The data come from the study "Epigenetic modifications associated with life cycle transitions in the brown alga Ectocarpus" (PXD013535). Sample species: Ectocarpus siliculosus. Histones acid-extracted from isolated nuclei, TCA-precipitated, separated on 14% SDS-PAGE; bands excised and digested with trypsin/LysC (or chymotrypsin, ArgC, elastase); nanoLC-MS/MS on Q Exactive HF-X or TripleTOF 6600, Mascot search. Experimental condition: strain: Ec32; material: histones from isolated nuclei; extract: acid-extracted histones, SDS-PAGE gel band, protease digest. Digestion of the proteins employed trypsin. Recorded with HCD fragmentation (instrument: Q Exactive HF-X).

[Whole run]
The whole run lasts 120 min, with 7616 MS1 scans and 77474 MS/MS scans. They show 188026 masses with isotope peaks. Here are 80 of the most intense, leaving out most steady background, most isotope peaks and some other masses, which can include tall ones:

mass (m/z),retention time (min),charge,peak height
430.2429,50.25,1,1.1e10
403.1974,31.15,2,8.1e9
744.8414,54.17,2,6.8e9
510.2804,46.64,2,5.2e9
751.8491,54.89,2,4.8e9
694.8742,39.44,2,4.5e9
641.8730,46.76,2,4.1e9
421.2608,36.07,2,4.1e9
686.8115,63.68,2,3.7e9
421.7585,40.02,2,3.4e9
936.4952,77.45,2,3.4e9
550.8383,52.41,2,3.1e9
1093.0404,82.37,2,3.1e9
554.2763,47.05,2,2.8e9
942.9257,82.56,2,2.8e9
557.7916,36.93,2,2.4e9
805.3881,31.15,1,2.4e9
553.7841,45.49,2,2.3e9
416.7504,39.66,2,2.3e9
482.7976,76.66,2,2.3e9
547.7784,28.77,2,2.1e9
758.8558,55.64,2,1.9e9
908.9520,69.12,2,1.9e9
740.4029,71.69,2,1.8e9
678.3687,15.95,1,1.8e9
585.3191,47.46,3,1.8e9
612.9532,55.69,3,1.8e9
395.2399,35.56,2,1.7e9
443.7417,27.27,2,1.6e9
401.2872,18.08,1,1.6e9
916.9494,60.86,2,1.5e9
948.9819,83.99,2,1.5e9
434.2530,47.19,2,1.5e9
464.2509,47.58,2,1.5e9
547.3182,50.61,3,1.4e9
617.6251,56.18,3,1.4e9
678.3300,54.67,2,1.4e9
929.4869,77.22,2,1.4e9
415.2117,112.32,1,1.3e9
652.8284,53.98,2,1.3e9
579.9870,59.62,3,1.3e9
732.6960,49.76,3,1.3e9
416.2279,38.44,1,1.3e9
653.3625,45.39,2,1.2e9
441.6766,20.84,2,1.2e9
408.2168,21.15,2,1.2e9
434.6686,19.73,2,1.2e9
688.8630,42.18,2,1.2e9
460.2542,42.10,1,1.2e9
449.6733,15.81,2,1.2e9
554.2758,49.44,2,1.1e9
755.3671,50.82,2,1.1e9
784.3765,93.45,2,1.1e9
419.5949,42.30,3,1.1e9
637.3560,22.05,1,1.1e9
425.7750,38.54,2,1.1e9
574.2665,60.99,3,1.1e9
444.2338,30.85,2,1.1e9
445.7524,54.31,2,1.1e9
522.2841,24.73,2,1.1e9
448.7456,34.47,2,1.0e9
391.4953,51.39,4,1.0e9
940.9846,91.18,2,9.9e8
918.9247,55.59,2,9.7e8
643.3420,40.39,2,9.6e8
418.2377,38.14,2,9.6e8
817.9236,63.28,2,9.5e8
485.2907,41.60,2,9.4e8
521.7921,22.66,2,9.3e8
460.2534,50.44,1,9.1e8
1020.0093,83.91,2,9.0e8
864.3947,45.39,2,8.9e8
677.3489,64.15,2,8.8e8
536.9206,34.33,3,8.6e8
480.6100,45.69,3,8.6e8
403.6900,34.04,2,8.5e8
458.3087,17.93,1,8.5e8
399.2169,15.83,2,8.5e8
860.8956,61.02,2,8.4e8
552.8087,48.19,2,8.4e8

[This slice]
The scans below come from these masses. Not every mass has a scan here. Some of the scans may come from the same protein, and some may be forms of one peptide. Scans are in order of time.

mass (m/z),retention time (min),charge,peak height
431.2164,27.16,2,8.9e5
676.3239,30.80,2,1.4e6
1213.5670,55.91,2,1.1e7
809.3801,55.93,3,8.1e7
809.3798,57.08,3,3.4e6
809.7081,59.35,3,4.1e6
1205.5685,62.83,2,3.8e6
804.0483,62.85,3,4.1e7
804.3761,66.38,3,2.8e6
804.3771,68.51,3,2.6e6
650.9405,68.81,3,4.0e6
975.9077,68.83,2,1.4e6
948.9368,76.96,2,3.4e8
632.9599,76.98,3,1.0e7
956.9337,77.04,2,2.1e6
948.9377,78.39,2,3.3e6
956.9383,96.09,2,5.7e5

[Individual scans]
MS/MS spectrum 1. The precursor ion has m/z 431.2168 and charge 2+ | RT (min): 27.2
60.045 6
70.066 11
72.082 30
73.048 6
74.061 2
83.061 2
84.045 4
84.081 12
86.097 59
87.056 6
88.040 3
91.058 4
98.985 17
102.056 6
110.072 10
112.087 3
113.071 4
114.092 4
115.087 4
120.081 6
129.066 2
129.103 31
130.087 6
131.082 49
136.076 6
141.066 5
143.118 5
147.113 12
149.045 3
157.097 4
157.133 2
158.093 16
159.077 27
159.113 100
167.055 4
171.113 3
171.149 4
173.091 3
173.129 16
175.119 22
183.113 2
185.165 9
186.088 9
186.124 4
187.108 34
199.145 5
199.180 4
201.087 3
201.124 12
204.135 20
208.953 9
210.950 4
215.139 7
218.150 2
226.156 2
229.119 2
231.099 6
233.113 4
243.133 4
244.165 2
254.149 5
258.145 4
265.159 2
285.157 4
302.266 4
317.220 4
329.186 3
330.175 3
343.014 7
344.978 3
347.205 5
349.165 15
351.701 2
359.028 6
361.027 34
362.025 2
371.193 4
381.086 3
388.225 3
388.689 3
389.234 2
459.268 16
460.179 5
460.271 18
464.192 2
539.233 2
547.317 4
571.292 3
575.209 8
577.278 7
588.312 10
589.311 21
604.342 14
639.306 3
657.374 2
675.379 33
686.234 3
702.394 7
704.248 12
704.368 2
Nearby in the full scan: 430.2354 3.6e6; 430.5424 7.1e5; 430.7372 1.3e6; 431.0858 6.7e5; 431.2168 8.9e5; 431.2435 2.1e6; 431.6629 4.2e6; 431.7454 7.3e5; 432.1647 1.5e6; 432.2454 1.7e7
Sequences that fit:
- NAVIDC[+71.0371]R: tentative, 55%
- something else: tentative, 45%
Annotated peaks: 86.097 immonium L/I | 72.082 immonium V | 175.119 y1 | 158.093 a2 | 349.165 y2 | 186.088 b2 | 577.278 y4 | 87.056 a1 | 285.157 b3 | 88.040 immonium D | 112.087 immonium R-17 | 464.192 y3

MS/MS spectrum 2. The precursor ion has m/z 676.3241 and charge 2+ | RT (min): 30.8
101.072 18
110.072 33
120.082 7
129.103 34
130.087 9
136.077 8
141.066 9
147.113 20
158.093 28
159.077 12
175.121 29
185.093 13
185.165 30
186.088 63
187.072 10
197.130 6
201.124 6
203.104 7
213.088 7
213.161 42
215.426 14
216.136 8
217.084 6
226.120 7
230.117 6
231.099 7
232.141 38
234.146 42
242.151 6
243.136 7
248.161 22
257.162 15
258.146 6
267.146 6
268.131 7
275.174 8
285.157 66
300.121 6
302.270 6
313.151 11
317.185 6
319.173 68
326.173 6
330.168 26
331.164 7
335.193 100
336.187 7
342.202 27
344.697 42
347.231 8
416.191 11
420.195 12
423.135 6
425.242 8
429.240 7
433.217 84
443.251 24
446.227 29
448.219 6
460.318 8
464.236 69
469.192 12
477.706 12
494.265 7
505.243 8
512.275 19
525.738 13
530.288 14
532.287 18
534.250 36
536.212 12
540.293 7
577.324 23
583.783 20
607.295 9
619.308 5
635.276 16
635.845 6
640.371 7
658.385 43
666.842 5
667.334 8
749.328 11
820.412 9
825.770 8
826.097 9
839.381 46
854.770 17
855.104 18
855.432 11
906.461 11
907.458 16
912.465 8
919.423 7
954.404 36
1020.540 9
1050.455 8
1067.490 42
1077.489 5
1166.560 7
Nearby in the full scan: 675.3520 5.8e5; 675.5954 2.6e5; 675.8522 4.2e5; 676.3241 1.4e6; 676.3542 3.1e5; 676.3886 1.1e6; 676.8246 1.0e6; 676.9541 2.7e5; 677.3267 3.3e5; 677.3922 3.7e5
Sequences that fit:
- NAVIDC[+47.9847]RVNSGR: fairly confident, 90%
Annotated peaks: 433.217 y4 | 319.173 y3 | 285.157 b3 | 186.088 b2 | 839.381 y7 | 1067.490 y9 | 344.697 y6^2+ | 213.161 internal VI | 232.141 y2 | 534.250 y9^2+ | 954.404 y8 | 185.165 internal VI-28 | 175.121 y1 | 158.093 a2 | 583.783 y10^2+ | 532.287 y5 | 257.162 a3 | 525.738 y9-17^2+ | 536.212 internal IDC[+47.9847]R | 420.195 y7^2+ | 469.192 y8-17^2+ | 477.706 y8^2+ | 416.191 y4-17 | 336.187 y6-17^2+ | 1166.560 y10 | 268.131 b3-17 | 267.146 b3-18 | 619.308 y11^2+

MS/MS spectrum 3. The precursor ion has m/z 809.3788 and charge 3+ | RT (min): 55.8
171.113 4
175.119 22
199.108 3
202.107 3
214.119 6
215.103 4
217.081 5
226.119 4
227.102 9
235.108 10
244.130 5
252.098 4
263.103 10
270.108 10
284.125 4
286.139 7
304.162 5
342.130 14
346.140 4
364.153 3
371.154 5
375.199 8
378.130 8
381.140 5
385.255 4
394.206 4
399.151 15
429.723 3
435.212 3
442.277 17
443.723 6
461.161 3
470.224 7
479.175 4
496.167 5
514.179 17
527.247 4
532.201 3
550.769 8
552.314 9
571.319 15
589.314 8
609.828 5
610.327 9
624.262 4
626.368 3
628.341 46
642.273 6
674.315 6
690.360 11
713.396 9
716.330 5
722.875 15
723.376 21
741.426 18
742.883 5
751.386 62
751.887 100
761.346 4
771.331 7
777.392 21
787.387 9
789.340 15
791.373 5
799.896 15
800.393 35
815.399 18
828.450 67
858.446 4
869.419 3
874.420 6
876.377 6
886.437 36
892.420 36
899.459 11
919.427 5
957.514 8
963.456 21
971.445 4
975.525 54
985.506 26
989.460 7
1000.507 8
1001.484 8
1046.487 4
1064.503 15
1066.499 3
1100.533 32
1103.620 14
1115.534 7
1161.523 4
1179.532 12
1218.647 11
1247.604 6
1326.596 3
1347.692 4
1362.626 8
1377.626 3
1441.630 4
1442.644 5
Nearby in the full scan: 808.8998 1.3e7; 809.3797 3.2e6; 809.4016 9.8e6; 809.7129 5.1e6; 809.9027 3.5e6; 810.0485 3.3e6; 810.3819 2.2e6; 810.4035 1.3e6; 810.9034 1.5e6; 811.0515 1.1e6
Sequences that fit:
- VNSGRDSVAVDFDTADSTM[+15.9949]GPLR: confident, 99%
Annotated peaks: 892.420 y8 | 886.437 b9 | 1100.533 b11 | 985.506 b10 | 175.119 y1 | 777.392 y7 | 963.456 y9 | 815.399 b8 | 442.277 y4 | 1064.503 y10 | 1179.532 y11 | 899.459 y9-64 | 690.360 y6 | 713.396 y7-64 | 957.514 a10 | 378.130 internal DFD | 589.314 y5 | 1362.626 b13 | 550.769 b11^2+ | 1000.507 y10-64 | 1115.534 y11-64 | 286.139 internal AVD | 214.119 b2 | 443.723 b9^2+ | 1247.604 b12 | 716.330 b7 | 1442.644 y13 M+1 | 1046.487 y10-18 | 284.125 b3-17 | 1441.630 y13 | 858.446 a9 | 385.255 y3 | 479.175 internal DFDT | 1161.523 y11-18 | 346.140 internal FDT-18 | 1326.596 y12 | 435.212 b9-17^2+ | 364.153 internal FDT | 1377.626 y13-64

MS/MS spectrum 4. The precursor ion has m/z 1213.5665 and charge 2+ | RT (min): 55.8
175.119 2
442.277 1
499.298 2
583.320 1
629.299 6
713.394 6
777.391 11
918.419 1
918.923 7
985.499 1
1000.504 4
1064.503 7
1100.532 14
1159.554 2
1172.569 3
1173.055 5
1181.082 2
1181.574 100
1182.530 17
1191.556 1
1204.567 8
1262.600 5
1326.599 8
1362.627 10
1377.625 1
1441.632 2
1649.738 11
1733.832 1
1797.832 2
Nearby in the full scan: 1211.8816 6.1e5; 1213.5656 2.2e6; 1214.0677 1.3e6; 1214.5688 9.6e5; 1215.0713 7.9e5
The same neutral mass as scan 3, at another charge and at about the same time. Shared peaks include scan 3's b11, b13, y1, y4, y7, y10, y12 and y13.
Sequences that fit:
- VNSGRDSVAVDFDTADSTM[+15.9949]GPLR: fairly confident, 90%
Annotated peaks: 1181.574 precursor-64^2+ | 1100.532 b11 | 1649.738 b16 | 777.391 y7 | 1362.627 b13 | 1204.567 precursor-18^2+ | 1326.599 y12 | 1064.503 y10 | 713.394 y7-64 | 629.299 b6 | 1262.600 y12-64 | 1000.504 y10-64 | 175.119 y1 | 1797.832 y17 | 1441.632 y13 | 985.499 b10 | 1733.832 y17-64 | 442.277 y4 | 1377.625 y13-64

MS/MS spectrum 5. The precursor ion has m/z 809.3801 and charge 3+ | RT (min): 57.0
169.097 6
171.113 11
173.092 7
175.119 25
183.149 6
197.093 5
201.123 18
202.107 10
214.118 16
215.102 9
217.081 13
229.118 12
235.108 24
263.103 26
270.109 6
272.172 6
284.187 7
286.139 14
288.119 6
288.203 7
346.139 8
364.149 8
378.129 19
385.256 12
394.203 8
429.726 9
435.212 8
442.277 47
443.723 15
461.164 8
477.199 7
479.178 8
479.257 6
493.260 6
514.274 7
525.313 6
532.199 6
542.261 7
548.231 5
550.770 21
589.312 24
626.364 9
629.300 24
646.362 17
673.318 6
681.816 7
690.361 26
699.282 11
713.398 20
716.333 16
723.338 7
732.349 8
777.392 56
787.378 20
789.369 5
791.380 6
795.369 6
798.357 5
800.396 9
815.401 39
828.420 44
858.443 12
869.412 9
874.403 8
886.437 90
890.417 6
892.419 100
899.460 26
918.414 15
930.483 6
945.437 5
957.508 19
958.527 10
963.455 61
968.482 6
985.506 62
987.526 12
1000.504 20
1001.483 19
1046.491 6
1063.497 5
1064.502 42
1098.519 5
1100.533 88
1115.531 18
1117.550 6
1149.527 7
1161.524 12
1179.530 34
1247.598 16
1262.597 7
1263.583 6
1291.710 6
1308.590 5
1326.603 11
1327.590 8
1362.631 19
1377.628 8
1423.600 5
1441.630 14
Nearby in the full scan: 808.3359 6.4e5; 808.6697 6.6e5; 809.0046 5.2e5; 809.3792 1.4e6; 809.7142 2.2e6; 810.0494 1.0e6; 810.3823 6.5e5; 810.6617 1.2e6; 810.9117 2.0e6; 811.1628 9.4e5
The same neutral mass as scan 4, in a different charge state. The peaks in common include scan 4's b11, b13, y1, y4, y7, y10, y12 and y13.
Sequences that fit:
- VNSGRDSVAVDFDTADSTM[+15.9949]GPLR: confident, 99%
Annotated peaks: 892.419 y8 | 886.437 b9 | 1100.533 b11 | 985.506 b10 | 963.455 y9 | 777.392 y7 | 442.277 y4 | 828.420 y8-64 | 1064.502 y10 | 815.401 b8 | 1179.530 y11 | 263.103 internal DF | 690.361 y6 | 899.460 y9-64 | 175.119 y1 | 589.312 y5 | 235.108 internal DF-28 | 629.300 b6 | 550.770 b11^2+ | 713.398 y7-64 | 1000.504 y10-64 | 1362.631 b13 | 378.129 internal DFD | 957.508 a10 | 1115.531 y11-64 | 214.118 b2 | 716.333 b7 | 1247.598 b12 | 443.723 b9^2+ | 286.139 internal AVD | 1441.630 y13 | 217.081 internal DT | 385.256 y3 | 858.443 a9 | 1161.524 y11-18 | 1326.603 y12 | 171.113 internal VA | 869.412 b9-17 | 215.102 internal VD | 626.364 y6-64 | 346.139 internal FDT-18 | 364.149 internal FDT | 874.403 y8-18 | 479.178 internal DFDT | 1377.628 y13-64 | 732.349 b14^2+ | 435.212 b9-17^2+ | 681.816 b13^2+ | 477.199 internal VDFD | 542.261 b11-17^2+ | 514.274 b5 | 288.203 y2 | 1262.597 y12-64 | 723.338 b14-18^2+ | 173.092 internal TA | 525.313 y5-64 | 288.119 internal DTA | 493.260 b10^2+ | 890.417 y17-18^2+ | 968.482 b10-17 | 1046.491 y10-18 | 270.109 internal DTA-18 | 197.093 b2-17 | 1308.590 y12-18 | 1063.497 y20^2+ | 945.437 y9-18

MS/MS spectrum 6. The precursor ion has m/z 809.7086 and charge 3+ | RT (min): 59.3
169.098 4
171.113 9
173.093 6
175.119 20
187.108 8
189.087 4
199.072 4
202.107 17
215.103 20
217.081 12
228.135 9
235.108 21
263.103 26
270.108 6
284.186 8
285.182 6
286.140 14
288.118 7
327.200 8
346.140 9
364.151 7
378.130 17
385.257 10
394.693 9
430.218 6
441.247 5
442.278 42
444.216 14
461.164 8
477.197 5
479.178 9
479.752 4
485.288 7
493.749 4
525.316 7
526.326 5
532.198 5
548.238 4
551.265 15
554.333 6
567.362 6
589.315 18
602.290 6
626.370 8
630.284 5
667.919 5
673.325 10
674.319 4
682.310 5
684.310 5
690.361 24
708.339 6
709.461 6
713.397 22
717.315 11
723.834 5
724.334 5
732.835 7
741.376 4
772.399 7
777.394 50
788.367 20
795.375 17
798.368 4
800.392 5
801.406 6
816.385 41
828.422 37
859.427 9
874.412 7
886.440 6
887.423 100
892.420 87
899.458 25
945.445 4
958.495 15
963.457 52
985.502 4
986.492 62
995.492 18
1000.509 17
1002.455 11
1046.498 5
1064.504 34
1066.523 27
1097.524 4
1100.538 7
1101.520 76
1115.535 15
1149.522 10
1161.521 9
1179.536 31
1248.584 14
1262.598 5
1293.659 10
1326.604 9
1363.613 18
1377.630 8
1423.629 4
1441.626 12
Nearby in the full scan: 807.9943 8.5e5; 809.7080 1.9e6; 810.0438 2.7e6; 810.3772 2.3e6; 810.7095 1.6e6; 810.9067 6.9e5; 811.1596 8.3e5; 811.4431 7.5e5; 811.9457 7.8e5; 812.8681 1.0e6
Compared with scan 5, the neutral mass is about 0.99 Da heavier. Shared peaks include that scan's y6, y7, y8, y9, y10, y11, y12 and y13. Moved by the same mass: scan 5's b2 to 215.103, b6 to 630.284, b7 to 717.315, b8 to 816.385, b9 to 887.423.
Sequences that fit:
- VN[+0.9840]SGRDSVAVDFDTADSTM[+15.9949]GPLR: confident, 98%
Annotated peaks: 887.423 b9 | 892.420 y8 | 1101.520 b11 | 986.492 b10 | 963.457 y9 | 777.394 y7 | 442.278 y4 | 816.385 b8 | 828.422 y8-64 | 1064.504 y10 | 1179.536 y11 | 263.103 internal DF | 899.458 y9-64 | 690.361 y6 | 713.397 y7-64 | 235.108 internal DF-28 | 175.119 y1 | 215.103 b2 | 589.315 y5 | 1363.613 b13 | 378.130 internal DFD | 1000.509 y10-64 | 1115.535 y11-64 | 958.495 a10 | 551.265 b11^2+ | 444.216 b9^2+ | 286.140 internal AVD | 1248.584 b12 | 1441.626 y13 | 217.081 internal DT | 717.315 b7 | 385.257 y3 | 171.113 internal VA | 1161.521 y11-18 | 479.178 internal DFDT | 346.140 internal FDT-18 | 1326.604 y12 | 859.427 a9 | 1377.630 y13-64 | 187.108 a2 | 364.151 internal FDT | 874.412 y8-18 | 525.316 y5-64 | 288.118 internal DTA | 732.835 b14^2+ | 173.093 internal TA | 270.108 internal DTA-18 | 602.290 a6 | 477.197 internal VDFD | 1262.598 y12-64 | 1046.498 y10-18 | 724.334 b14-18^2+ M+1 | 682.310 b13^2+ | 723.834 b14-18^2+ | 630.284 b6 | 798.368 b8-18 | 199.072 internal DT-18 | 945.445 y9-18 | 493.749 b10^2+ | 189.087 internal ST | 1423.629 y13-18

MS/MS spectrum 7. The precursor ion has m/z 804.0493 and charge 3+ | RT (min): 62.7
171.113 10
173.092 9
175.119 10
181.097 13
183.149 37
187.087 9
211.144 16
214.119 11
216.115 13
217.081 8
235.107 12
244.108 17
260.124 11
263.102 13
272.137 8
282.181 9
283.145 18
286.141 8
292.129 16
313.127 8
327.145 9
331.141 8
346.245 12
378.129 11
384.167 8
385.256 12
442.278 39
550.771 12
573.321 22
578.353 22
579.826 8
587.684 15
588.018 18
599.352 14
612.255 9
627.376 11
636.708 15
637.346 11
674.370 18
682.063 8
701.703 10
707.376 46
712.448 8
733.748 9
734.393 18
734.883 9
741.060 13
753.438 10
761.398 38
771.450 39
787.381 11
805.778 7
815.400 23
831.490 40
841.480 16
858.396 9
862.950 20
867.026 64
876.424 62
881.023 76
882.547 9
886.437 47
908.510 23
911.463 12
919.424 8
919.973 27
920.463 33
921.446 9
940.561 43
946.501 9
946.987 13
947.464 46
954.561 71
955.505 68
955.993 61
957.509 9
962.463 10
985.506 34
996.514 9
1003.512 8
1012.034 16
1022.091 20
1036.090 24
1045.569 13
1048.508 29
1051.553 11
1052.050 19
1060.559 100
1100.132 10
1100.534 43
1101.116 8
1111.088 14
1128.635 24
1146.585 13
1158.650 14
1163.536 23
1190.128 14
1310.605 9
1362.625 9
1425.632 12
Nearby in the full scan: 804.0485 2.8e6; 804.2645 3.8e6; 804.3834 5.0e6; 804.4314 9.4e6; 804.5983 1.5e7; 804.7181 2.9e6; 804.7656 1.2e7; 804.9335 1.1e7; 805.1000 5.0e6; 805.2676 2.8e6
Against scan 3, this peptide measures about 15.99 Da lighter. Recurring here: that scan's b9, b10, b11, b11^2+, b13, y1, y3 and y4. Shifted by that mass: scan 3's y5 to 573.321, y6 to 674.370, y7 to 761.398, y8 to 876.424, y9 to 947.464.
Sequences that fit:
- VNSGRDSVAVDFDTADSTMGPLR: confident, 99%
Annotated peaks: 876.424 y8 | 886.437 b9 | 947.464 y9 | 1100.534 b11 | 442.278 y4 | 761.398 y7 | 985.506 b10 | 1048.508 y10 | 815.400 b8 | 1163.536 y11 | 573.321 y5 | 674.370 y6 | 550.771 b11^2+ | 385.256 y3 | 1425.632 y13 | 214.119 b2 | 378.129 internal DFD | 175.119 y1 | 1310.605 y12 | 957.509 a10 | 1362.625 b13 | 286.141 internal AVD

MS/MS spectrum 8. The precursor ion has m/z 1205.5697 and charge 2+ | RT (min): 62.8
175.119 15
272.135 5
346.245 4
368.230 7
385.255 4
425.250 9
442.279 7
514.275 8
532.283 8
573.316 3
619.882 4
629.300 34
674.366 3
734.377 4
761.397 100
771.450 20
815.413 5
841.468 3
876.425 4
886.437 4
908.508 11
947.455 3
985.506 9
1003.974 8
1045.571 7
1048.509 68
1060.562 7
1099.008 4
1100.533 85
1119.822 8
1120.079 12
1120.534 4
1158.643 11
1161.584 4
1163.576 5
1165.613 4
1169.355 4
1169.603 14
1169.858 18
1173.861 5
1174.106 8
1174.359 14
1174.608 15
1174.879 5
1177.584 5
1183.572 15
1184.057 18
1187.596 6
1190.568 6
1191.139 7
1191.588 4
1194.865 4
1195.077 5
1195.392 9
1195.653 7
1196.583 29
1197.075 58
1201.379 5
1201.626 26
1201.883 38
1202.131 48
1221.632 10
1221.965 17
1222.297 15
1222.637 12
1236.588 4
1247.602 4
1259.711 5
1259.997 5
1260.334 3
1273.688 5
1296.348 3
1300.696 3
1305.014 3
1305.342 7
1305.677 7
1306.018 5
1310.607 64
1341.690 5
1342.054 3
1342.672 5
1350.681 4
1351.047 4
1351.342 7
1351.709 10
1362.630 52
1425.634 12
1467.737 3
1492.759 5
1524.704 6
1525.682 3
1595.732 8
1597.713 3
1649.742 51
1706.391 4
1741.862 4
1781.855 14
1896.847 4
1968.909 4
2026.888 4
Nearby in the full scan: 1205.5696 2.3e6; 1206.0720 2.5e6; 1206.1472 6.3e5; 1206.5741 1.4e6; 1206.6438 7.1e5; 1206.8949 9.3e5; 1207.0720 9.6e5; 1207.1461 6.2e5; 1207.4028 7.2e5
Same neutral mass as scan 7, at another charge and at about the same time. Recurring here: scan 7's y5, y6, y7, y8, y9, y10, y12 and y13.
Sequences that fit:
- VNSGRDSVAVDFDTADSTMGPLR: confident, 99%
Annotated peaks: 761.397 y7 | 1100.533 b11 | 1048.509 y10 | 1310.607 y12 | 1362.630 b13 | 1649.742 b16 | 629.300 b6 | 175.119 y1 | 1425.634 y13 | 425.250 y4-17 | 985.506 b10 | 514.275 b5 | 1595.732 y15 | 442.279 y4 | 368.230 y3-17 | 1524.704 y14 | 272.135 internal RD | 876.425 y8 | 1247.602 b12 | 1099.008 y21^2+ | 886.437 b9 | 1896.847 y18 | 385.255 y3 | 674.366 y6 | 947.455 y9 | 573.316 y5

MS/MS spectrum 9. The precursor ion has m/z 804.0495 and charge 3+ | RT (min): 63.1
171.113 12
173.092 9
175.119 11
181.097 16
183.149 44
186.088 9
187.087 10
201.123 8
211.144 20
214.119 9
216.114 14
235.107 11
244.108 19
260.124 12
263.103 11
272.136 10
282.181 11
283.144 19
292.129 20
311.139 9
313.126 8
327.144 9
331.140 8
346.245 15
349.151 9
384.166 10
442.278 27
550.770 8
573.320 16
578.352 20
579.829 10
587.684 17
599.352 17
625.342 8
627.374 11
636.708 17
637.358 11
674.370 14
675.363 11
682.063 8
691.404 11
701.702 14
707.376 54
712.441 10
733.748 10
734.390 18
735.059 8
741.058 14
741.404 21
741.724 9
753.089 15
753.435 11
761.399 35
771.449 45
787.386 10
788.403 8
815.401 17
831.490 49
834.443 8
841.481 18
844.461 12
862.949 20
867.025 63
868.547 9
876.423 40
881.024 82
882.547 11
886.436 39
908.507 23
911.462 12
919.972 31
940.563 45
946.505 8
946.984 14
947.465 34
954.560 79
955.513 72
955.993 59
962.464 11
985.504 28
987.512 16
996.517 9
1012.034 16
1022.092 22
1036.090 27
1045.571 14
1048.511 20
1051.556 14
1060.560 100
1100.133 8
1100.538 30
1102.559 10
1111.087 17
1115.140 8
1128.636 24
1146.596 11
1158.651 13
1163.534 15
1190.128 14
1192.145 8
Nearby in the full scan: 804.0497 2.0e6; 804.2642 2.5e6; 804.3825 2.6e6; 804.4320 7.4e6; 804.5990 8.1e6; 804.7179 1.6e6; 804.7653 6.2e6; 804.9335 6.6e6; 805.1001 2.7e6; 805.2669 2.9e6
Same precursor as scan 7 and at about the same time. The peaks in common include scan 7's y4, y5, y6, y7, y8, y9, y10 and y11.
Sequences that fit:
- VNSGRDSVAVDFDTADSTMGPLR: confident, 99%
Annotated peaks: 876.423 y8 | 886.436 b9 | 761.399 y7 | 947.465 y9 | 1100.538 b11 | 985.504 b10 | 442.278 y4 | 1048.511 y10 | 283.144 b3-18 | 815.401 b8 | 573.320 y5 | 1163.534 y11 | 674.370 y6 | 175.119 y1 | 214.119 b2 | 550.770 b11^2+

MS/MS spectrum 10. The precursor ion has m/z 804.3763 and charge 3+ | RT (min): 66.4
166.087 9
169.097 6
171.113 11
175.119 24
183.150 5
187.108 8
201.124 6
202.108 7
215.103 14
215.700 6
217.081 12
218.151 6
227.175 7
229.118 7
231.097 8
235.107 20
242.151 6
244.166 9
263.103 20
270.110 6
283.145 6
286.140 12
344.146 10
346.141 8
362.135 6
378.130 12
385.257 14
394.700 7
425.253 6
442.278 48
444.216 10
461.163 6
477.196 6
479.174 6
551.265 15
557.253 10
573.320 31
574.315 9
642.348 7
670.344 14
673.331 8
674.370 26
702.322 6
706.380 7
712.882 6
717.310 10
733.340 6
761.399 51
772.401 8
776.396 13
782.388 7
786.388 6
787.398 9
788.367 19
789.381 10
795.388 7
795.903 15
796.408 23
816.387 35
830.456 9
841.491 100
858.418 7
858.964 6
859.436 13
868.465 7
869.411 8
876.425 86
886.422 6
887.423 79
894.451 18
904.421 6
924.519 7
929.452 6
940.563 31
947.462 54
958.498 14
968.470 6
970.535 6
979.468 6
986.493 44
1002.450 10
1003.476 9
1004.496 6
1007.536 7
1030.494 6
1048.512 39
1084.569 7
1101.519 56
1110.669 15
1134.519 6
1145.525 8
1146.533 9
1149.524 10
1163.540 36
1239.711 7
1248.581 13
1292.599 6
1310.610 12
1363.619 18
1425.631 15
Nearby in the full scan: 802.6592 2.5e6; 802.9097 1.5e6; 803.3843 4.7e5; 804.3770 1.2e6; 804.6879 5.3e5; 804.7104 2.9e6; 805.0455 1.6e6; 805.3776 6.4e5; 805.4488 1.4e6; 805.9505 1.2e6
Against scan 9, the neutral mass is about 0.98 Da heavier. The peaks in common include scan 9's y4, y5, y6, y7, y8, y9, y10 and y11. Shifted by that mass: scan 9's b2 to 215.103, b8 to 816.387, b9 to 887.423, b10 to 986.493, b11 to 1101.519.
Sequences that fit:
- VN[+0.9840]SGRDSVAVDFDTADSTMGPLR: confident, 98%
Annotated peaks: 876.425 y8 | 887.423 b9 | 1101.519 b11 | 947.462 y9 | 761.399 y7 | 442.278 y4 | 986.493 b10 | 1048.512 y10 | 1163.540 y11 | 816.387 b8 | 573.320 y5 | 674.370 y6 | 175.119 y1 | 263.103 internal DF | 235.107 internal DF-28 | 1363.619 b13 | 1425.631 y13 | 551.265 b11^2+ | 215.103 b2 | 385.257 y3 | 958.498 a10 | 1248.581 b12 | 378.130 internal DFD | 1310.610 y12 | 217.081 internal DT | 286.140 internal AVD | 171.113 internal VA | 444.216 b9^2+ | 1146.533 y11-18 M+1 | 1145.525 y11-18 | 869.411 b9-18 | 187.108 a2 | 858.418 y8-18 | 1030.494 y10-18 | 425.253 y4-17 | 477.196 internal VDFD | 1292.599 y12-18 | 929.452 y9-18

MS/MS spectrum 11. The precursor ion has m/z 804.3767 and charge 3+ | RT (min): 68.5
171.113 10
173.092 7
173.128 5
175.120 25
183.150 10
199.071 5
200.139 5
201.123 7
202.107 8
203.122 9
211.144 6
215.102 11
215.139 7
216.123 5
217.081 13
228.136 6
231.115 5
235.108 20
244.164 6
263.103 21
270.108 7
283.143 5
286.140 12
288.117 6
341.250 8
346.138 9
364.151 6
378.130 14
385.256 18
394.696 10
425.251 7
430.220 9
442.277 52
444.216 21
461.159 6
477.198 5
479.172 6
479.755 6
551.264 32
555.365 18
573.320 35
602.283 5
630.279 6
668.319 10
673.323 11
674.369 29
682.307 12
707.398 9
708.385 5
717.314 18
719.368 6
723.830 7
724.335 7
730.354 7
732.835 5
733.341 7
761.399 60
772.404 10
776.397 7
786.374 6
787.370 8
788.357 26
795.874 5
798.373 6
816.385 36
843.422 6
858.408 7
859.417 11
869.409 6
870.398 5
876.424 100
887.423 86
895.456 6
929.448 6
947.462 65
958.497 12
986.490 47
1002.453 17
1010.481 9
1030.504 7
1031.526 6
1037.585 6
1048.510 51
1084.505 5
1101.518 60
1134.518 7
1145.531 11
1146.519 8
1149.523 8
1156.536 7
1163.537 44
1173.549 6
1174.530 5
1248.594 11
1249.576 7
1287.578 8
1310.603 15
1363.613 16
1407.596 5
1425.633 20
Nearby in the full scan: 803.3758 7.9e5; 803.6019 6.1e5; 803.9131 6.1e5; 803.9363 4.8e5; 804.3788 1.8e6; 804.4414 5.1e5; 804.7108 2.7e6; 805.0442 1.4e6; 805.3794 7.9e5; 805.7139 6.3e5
The same precursor as scan 10, but 2 min later. Recurring here: that scan's y6, y7, y8, y9, y10, y11, y12 and y13.
Sequences that fit:
- VN[+0.9840]SGRDSVAVDFDTADSTMGPLR: confident, 98%
Annotated peaks: 876.424 y8 | 887.423 b9 | 947.462 y9 | 761.399 y7 | 1101.518 b11 | 442.277 y4 | 1048.510 y10 | 986.490 b10 | 1163.537 y11 | 816.385 b8 | 573.320 y5 | 551.264 b11^2+ | 674.369 y6 | 175.120 y1 | 444.216 b9^2+ | 263.103 internal DF | 1425.633 y13 | 235.108 internal DF-28 | 385.256 y3 | 717.314 b7 | 1363.613 b13 | 1310.603 y12 | 378.130 internal DFD | 217.081 internal DT | 682.307 b13^2+ | 958.497 a10 | 286.140 internal AVD | 215.102 b2 | 1145.531 y11-18 | 1248.594 b12 | 171.113 internal VA | 183.150 internal PL-28 | 346.138 internal FDT-18 | 1146.519 y11-17 | 724.335 b14-18^2+ M+1 | 270.108 internal DTA-18 | 858.408 y8-18 | 425.251 y4-17 | 1030.504 y10-18 | 733.341 b14^2+ M+1 | 173.092 internal TA | 1156.536 y22^2+ | 723.830 b14-18^2+ | 364.151 internal FDT | 929.448 y9-18 | 630.279 b6 | 211.144 internal PL | 798.373 y15^2+ | 288.117 internal DTA | 869.409 b9-18 | 732.835 b14^2+ | 477.198 internal VDFD | 199.071 internal DT-18 | 870.398 b9-17

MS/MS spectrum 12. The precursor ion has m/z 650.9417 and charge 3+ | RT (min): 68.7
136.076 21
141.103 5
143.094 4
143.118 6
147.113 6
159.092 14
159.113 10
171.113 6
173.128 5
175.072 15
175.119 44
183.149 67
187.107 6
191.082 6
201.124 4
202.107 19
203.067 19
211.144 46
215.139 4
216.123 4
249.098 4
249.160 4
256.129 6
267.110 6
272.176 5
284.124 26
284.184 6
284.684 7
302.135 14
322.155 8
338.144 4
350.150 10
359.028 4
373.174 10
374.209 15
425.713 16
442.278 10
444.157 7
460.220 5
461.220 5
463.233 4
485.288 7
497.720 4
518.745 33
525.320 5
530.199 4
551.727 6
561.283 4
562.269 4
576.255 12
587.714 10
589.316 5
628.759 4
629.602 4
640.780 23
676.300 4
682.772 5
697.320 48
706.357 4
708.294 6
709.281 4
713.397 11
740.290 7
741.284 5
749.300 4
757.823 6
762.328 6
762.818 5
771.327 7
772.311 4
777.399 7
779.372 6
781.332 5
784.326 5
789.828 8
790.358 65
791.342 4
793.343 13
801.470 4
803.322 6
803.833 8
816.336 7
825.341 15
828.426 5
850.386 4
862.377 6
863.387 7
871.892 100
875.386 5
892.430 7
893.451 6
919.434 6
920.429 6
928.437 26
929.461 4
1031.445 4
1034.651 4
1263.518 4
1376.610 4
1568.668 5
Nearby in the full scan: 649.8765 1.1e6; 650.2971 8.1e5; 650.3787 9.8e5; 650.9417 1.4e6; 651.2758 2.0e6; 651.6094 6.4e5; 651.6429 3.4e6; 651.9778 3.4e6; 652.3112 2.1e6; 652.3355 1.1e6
Against scan 3, this peptide measures about 475.31 Da lighter. The peaks in common include that scan's y1, y4, y5, y7 and y8.
Sequences that fit:
- DSVAVDFDTADSTM[+15.9949]GPLR with a calcium ion in place of two protons (+37.947 Da); the site is not settled: fairly confident, 90%
Annotated peaks: 175.119 y1 | 284.124 b3-18 | 203.067 b2 | 175.072 a2 | 825.341 y15^2+ | 302.135 b3 | 793.343 y15-64^2+ | 713.397 y7-64 | 442.278 y4 | 373.174 b4 | 789.828 y14^2+ | 740.290 y13^2+ | 777.399 y7 | 816.336 y15-18^2+ | 892.430 y8 | 708.294 y13-64^2+ | 757.823 y14-64^2+ | 828.426 y8-64 | 875.386 y8-17 | 682.772 y12^2+ | 589.316 y5

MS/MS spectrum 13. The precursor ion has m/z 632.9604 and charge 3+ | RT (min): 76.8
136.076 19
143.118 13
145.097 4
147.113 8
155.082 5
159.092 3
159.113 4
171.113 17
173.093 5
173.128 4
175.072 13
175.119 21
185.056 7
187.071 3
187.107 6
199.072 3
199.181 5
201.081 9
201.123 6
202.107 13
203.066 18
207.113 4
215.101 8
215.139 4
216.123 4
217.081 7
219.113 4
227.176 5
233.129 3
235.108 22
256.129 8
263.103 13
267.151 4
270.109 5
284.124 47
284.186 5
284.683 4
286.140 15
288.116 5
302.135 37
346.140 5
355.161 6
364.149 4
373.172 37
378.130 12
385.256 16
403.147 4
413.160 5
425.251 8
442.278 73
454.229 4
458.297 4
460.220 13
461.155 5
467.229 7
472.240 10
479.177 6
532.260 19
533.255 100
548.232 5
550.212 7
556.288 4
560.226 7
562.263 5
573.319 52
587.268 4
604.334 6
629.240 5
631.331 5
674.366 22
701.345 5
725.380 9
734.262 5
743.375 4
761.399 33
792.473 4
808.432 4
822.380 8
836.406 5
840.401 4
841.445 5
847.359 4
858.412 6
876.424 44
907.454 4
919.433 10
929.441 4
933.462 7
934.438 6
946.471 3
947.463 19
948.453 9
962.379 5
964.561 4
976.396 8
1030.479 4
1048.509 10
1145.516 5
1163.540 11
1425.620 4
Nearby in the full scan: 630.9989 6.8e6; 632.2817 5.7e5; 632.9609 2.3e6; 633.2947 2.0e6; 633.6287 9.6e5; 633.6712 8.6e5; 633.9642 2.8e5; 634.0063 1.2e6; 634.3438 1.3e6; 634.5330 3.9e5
Compared with scan 8, this peptide measures about 513.27 Da lighter. The peaks in common include scan 8's y4, y5, y6, y7, y8, y9, y10 and y13. Shifted by that mass: scan 8's b9 to 373.172 (b4 here), b10 to 472.240 (b5 here), b11 to 587.268 (b6 here).
Sequences that fit:
- DSVAVDFDTADSTMGPLR: confident, 99%
Annotated peaks: 442.278 y4 | 573.319 y5 | 284.124 b3-18 | 876.424 y8 | 302.135 b3 | 373.172 b4 | 761.399 y7 | 235.108 internal DF-28 | 674.366 y6 | 175.119 y1 | 947.463 y9 | 203.066 b2 | 171.113 internal VA | 385.256 y3 | 286.140 internal AVD | 175.072 a2 | 263.103 internal DF | 143.118 internal VA-28 | 378.130 internal DFD | 1163.540 y11 | 1048.509 y10 | 472.240 b5 | 215.101 internal VD | 425.251 y4-17 | 217.081 internal DT | 185.056 b2-18 | 479.177 internal DFDT | 187.107 internal SV | 355.161 b4-18 | 858.412 y8-18 | 155.082 internal GP | 173.093 internal TA | 346.140 internal FDT-18 | 454.229 b5-18 | 587.268 b6 | 364.149 internal FDT | 1425.620 y13 | 403.147 internal DTAD | 159.113 internal SV-28 | 145.097 internal TA-28 | 556.288 y5-17 | 187.071 internal AD | 199.072 internal DT-18

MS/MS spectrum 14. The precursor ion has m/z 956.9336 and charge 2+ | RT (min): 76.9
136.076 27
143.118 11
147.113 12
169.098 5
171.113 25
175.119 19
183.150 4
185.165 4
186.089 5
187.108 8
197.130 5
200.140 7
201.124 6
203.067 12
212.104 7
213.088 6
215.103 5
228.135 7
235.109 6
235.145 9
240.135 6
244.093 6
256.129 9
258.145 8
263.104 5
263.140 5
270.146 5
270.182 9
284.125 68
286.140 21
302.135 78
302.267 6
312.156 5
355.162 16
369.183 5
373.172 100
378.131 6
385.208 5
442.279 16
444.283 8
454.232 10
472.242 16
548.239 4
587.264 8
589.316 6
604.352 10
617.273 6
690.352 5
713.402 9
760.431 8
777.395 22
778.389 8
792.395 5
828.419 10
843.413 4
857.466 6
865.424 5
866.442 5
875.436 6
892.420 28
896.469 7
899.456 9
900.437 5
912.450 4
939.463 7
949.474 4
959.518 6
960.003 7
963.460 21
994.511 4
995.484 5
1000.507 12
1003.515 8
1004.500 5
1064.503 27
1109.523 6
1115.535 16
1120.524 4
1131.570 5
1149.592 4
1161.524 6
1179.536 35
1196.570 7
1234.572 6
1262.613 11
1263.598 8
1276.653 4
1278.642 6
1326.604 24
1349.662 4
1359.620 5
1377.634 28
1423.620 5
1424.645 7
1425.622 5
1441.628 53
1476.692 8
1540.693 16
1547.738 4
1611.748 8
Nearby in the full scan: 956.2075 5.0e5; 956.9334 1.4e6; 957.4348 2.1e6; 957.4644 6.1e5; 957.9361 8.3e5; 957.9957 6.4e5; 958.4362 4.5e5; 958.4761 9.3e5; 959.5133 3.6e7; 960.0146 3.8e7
Relative to scan 13, the neutral mass is about 15.99 Da heavier. Shared peaks include scan 13's b2, b3, b4, b5, b6, y1 and y4. Shifted by that mass: that scan's y5 to 589.316, y7 to 777.395, y8 to 892.420, y9 to 963.460, y10 to 1064.503.
Sequences that fit:
- DSVAVDFDTADSTM[+15.9949]GPLR: confident, 99%
Annotated peaks: 373.172 b4 | 302.135 b3 | 284.125 b3-18 | 1441.628 y13 | 1179.536 y11 | 892.420 y8 | 1377.634 y13-64 | 1064.503 y10 | 171.113 internal VA | 1326.604 y12 | 777.395 y7 | 286.140 internal AVD | 963.460 y9 | 175.119 y1 | 1540.693 y14 | 442.279 y4 | 355.162 b4-18 | 472.242 b5 | 1115.535 y11-64 | 203.067 b2 | 1000.507 y10-64 | 143.118 internal VA-28 | 454.232 b5-18 | 828.419 y8-64 | 899.456 y9-64 | 270.182 internal VAV | 1611.748 y15 | 1476.692 y14-64 | 258.145 internal SVA | 587.264 b6 | 187.108 internal SV | 589.316 y5 | 235.109 internal DF-28 | 1161.524 y11-18 | 378.131 internal DFD | 240.135 internal SVA-18 | 169.098 internal SV-18 | 263.104 internal DF | 385.208 internal VAVD | 215.103 internal VD | 1423.620 y13-18 | 1547.738 y15-64

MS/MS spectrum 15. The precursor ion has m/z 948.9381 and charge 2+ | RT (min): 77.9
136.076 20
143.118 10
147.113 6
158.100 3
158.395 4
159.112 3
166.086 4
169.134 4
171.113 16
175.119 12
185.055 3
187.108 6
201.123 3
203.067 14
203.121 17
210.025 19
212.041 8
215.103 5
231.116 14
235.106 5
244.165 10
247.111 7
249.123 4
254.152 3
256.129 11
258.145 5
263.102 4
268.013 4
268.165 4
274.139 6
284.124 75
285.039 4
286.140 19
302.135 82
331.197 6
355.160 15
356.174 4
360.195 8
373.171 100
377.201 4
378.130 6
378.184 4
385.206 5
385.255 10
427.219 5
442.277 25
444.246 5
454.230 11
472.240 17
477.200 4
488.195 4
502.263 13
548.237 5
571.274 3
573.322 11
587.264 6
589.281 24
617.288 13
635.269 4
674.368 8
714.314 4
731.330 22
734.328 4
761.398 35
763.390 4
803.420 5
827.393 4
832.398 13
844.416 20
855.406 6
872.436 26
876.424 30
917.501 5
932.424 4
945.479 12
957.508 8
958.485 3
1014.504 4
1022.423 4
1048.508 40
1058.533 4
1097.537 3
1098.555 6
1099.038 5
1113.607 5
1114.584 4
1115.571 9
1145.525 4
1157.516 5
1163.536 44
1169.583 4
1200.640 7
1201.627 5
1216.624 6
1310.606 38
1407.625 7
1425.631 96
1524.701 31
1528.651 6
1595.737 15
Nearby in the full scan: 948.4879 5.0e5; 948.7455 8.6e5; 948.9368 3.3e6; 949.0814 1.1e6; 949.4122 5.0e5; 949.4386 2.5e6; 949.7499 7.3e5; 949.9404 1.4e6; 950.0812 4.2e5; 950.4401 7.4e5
Same neutral mass as scan 13, in a different charge state. Recurring here: scan 13's y4, y5, y6, y7, y8, y10, y11 and y13.
Sequences that fit:
- DSVAVDFDTADSTMGPLR: confident, 99%
Annotated peaks: 373.171 b4 | 1425.631 y13 | 302.135 b3 | 284.124 b3-18 | 1163.536 y11 | 1048.508 y10 | 1310.606 y12 | 761.398 y7 | 1524.701 y14 | 876.424 y8 | 442.277 y4 | 286.140 internal AVD | 472.240 b5 | 171.113 internal VA | 355.160 b4-18 | 1595.737 y15 | 203.067 b2 | 175.119 y1 | 573.322 y5 | 454.230 b5-18 | 385.255 y3 | 143.118 internal VA-28 | 674.368 y6 | 1407.625 y13-18 | 274.139 a3 | 187.108 internal SV | 587.264 b6 | 378.130 internal DFD | 258.145 internal SVA | 385.206 internal VAVD | 235.106 internal DF-28 | 444.246 a5 | 215.103 internal VD | 268.165 internal GPL | 1145.525 y11-18 | 263.102 internal DF | 477.200 internal VDFD | 159.112 internal SV-28 | 185.055 b2-18

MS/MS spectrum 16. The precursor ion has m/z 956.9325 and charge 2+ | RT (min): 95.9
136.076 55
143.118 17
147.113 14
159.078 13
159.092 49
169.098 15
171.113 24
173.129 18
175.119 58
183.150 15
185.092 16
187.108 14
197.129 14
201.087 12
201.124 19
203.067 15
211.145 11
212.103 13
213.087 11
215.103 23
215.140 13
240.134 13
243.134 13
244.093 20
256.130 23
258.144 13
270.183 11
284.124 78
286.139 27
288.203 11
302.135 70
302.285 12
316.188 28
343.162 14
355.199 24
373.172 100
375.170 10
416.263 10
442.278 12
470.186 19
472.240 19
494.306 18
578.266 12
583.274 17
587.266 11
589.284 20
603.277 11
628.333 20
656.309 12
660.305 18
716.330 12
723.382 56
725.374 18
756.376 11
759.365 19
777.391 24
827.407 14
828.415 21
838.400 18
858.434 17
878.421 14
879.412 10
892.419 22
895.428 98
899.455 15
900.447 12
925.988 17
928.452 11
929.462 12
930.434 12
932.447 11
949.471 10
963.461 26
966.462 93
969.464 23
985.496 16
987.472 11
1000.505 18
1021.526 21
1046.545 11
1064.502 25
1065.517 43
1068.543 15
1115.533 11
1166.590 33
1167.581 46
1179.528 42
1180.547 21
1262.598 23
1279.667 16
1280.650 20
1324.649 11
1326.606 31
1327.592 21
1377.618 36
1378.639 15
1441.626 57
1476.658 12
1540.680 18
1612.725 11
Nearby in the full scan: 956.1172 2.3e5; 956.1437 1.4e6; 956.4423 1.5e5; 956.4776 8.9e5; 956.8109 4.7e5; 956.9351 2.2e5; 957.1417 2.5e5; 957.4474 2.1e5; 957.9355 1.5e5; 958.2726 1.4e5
Same precursor as scan 14, but 19 min later. Shared peaks include scan 14's y7, y8, y9, y10, y11, y12, y13 and y14.
Sequences that fit:
- DSVAVDFDTADSTM[+15.9949]GPLR: confident, 99%
Annotated peaks: 373.172 b4 | 284.124 b3-18 | 302.135 b3 | 175.119 y1 | 1441.626 y13 | 1179.528 y11 | 1377.618 y13-64 | 1326.606 y12 | 286.139 internal AVD | 963.461 y9 | 1064.502 y10 | 777.391 y7 | 1262.598 y12-64 | 892.419 y8 | 472.240 b5 | 1000.505 y10-64 | 1540.680 y14 | 899.455 y9-64 | 203.067 b2 | 240.134 internal SVA-18 | 258.144 internal SVA | 442.278 y4 | 716.330 b7-18 | 587.266 b6 | 270.183 internal VAV | 1115.533 y11-64 | 288.203 y2
Likely interfering peptide: VDWPSAVVEGGSSGSGLLTVAGDGSYQLR, charge 3, m/z 955.47; its peaks: 215.103 b2 | 416.263 y3 | 723.382 y6 | 838.400 y7 | 895.428 y8 | 966.462 y9 | 1279.667 y12

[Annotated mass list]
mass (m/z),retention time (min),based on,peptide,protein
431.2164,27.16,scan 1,NAVIDC[+71.0371]R (uncertain),"Adhesin domain-containing protein (D8LJ91), if the peptide is right"
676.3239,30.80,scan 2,NAVIDC[+47.9847]RVNSGR,Adhesin domain-containing protein (D8LJ91)
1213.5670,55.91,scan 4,VNSGRDSVAVDFDTADSTM[+15.9949]GPLR,Adhesin domain-containing protein (D8LJ91)
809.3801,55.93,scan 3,VNSGRDSVAVDFDTADSTM[+15.9949]GPLR,Adhesin domain-containing protein (D8LJ91)
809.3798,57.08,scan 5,VNSGRDSVAVDFDTADSTM[+15.9949]GPLR,Adhesin domain-containing protein (D8LJ91)
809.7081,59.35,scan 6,VN[+0.9840]SGRDSVAVDFDTADSTM[+15.9949]GPLR,Adhesin domain-containing protein (D8LJ91)
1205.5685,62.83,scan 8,VNSGRDSVAVDFDTADSTMGPLR,Adhesin domain-containing protein (D8LJ91)
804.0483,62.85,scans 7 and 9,VNSGRDSVAVDFDTADSTMGPLR,Adhesin domain-containing protein (D8LJ91)
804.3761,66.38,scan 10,VN[+0.9840]SGRDSVAVDFDTADSTMGPLR,Adhesin domain-containing protein (D8LJ91)
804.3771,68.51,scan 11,VN[+0.9840]SGRDSVAVDFDTADSTMGPLR,Adhesin domain-containing protein (D8LJ91)
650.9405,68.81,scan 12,"DSVAVDFDTADSTM[+15.9949]GPLR plus a calcium ion in place of two protons (+37.947 Da), site not determined",Adhesin domain-containing protein (D8LJ91)
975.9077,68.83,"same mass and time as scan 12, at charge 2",DSVAVDFDTADSTM[+15.9949]GPLR + a calcium ion in place of two protons (+37.947 Da) (site open),Adhesin domain-containing protein (D8LJ91)
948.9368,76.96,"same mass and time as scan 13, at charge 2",DSVAVDFDTADSTMGPLR,Adhesin domain-containing protein (D8LJ91)
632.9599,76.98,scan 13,DSVAVDFDTADSTMGPLR,Adhesin domain-containing protein (D8LJ91)
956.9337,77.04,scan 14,DSVAVDFDTADSTM[+15.9949]GPLR,Adhesin domain-containing protein (D8LJ91)
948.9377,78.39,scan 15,DSVAVDFDTADSTMGPLR,Adhesin domain-containing protein (D8LJ91)
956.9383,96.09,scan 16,DSVAVDFDTADSTM[+15.9949]GPLR,Adhesin domain-containing protein (D8LJ91)

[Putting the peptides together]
- Scans 2, 3, 4, 5, 6, 7, 8, 9, 10, 11, 12, 13, 14, 15 and 16: 3 peptides of Adhesin domain-containing protein (Esi_0024_0144, D8LJ91). These scans cover residues 130-159 of its 292 residues. Scan 1 may belong here too.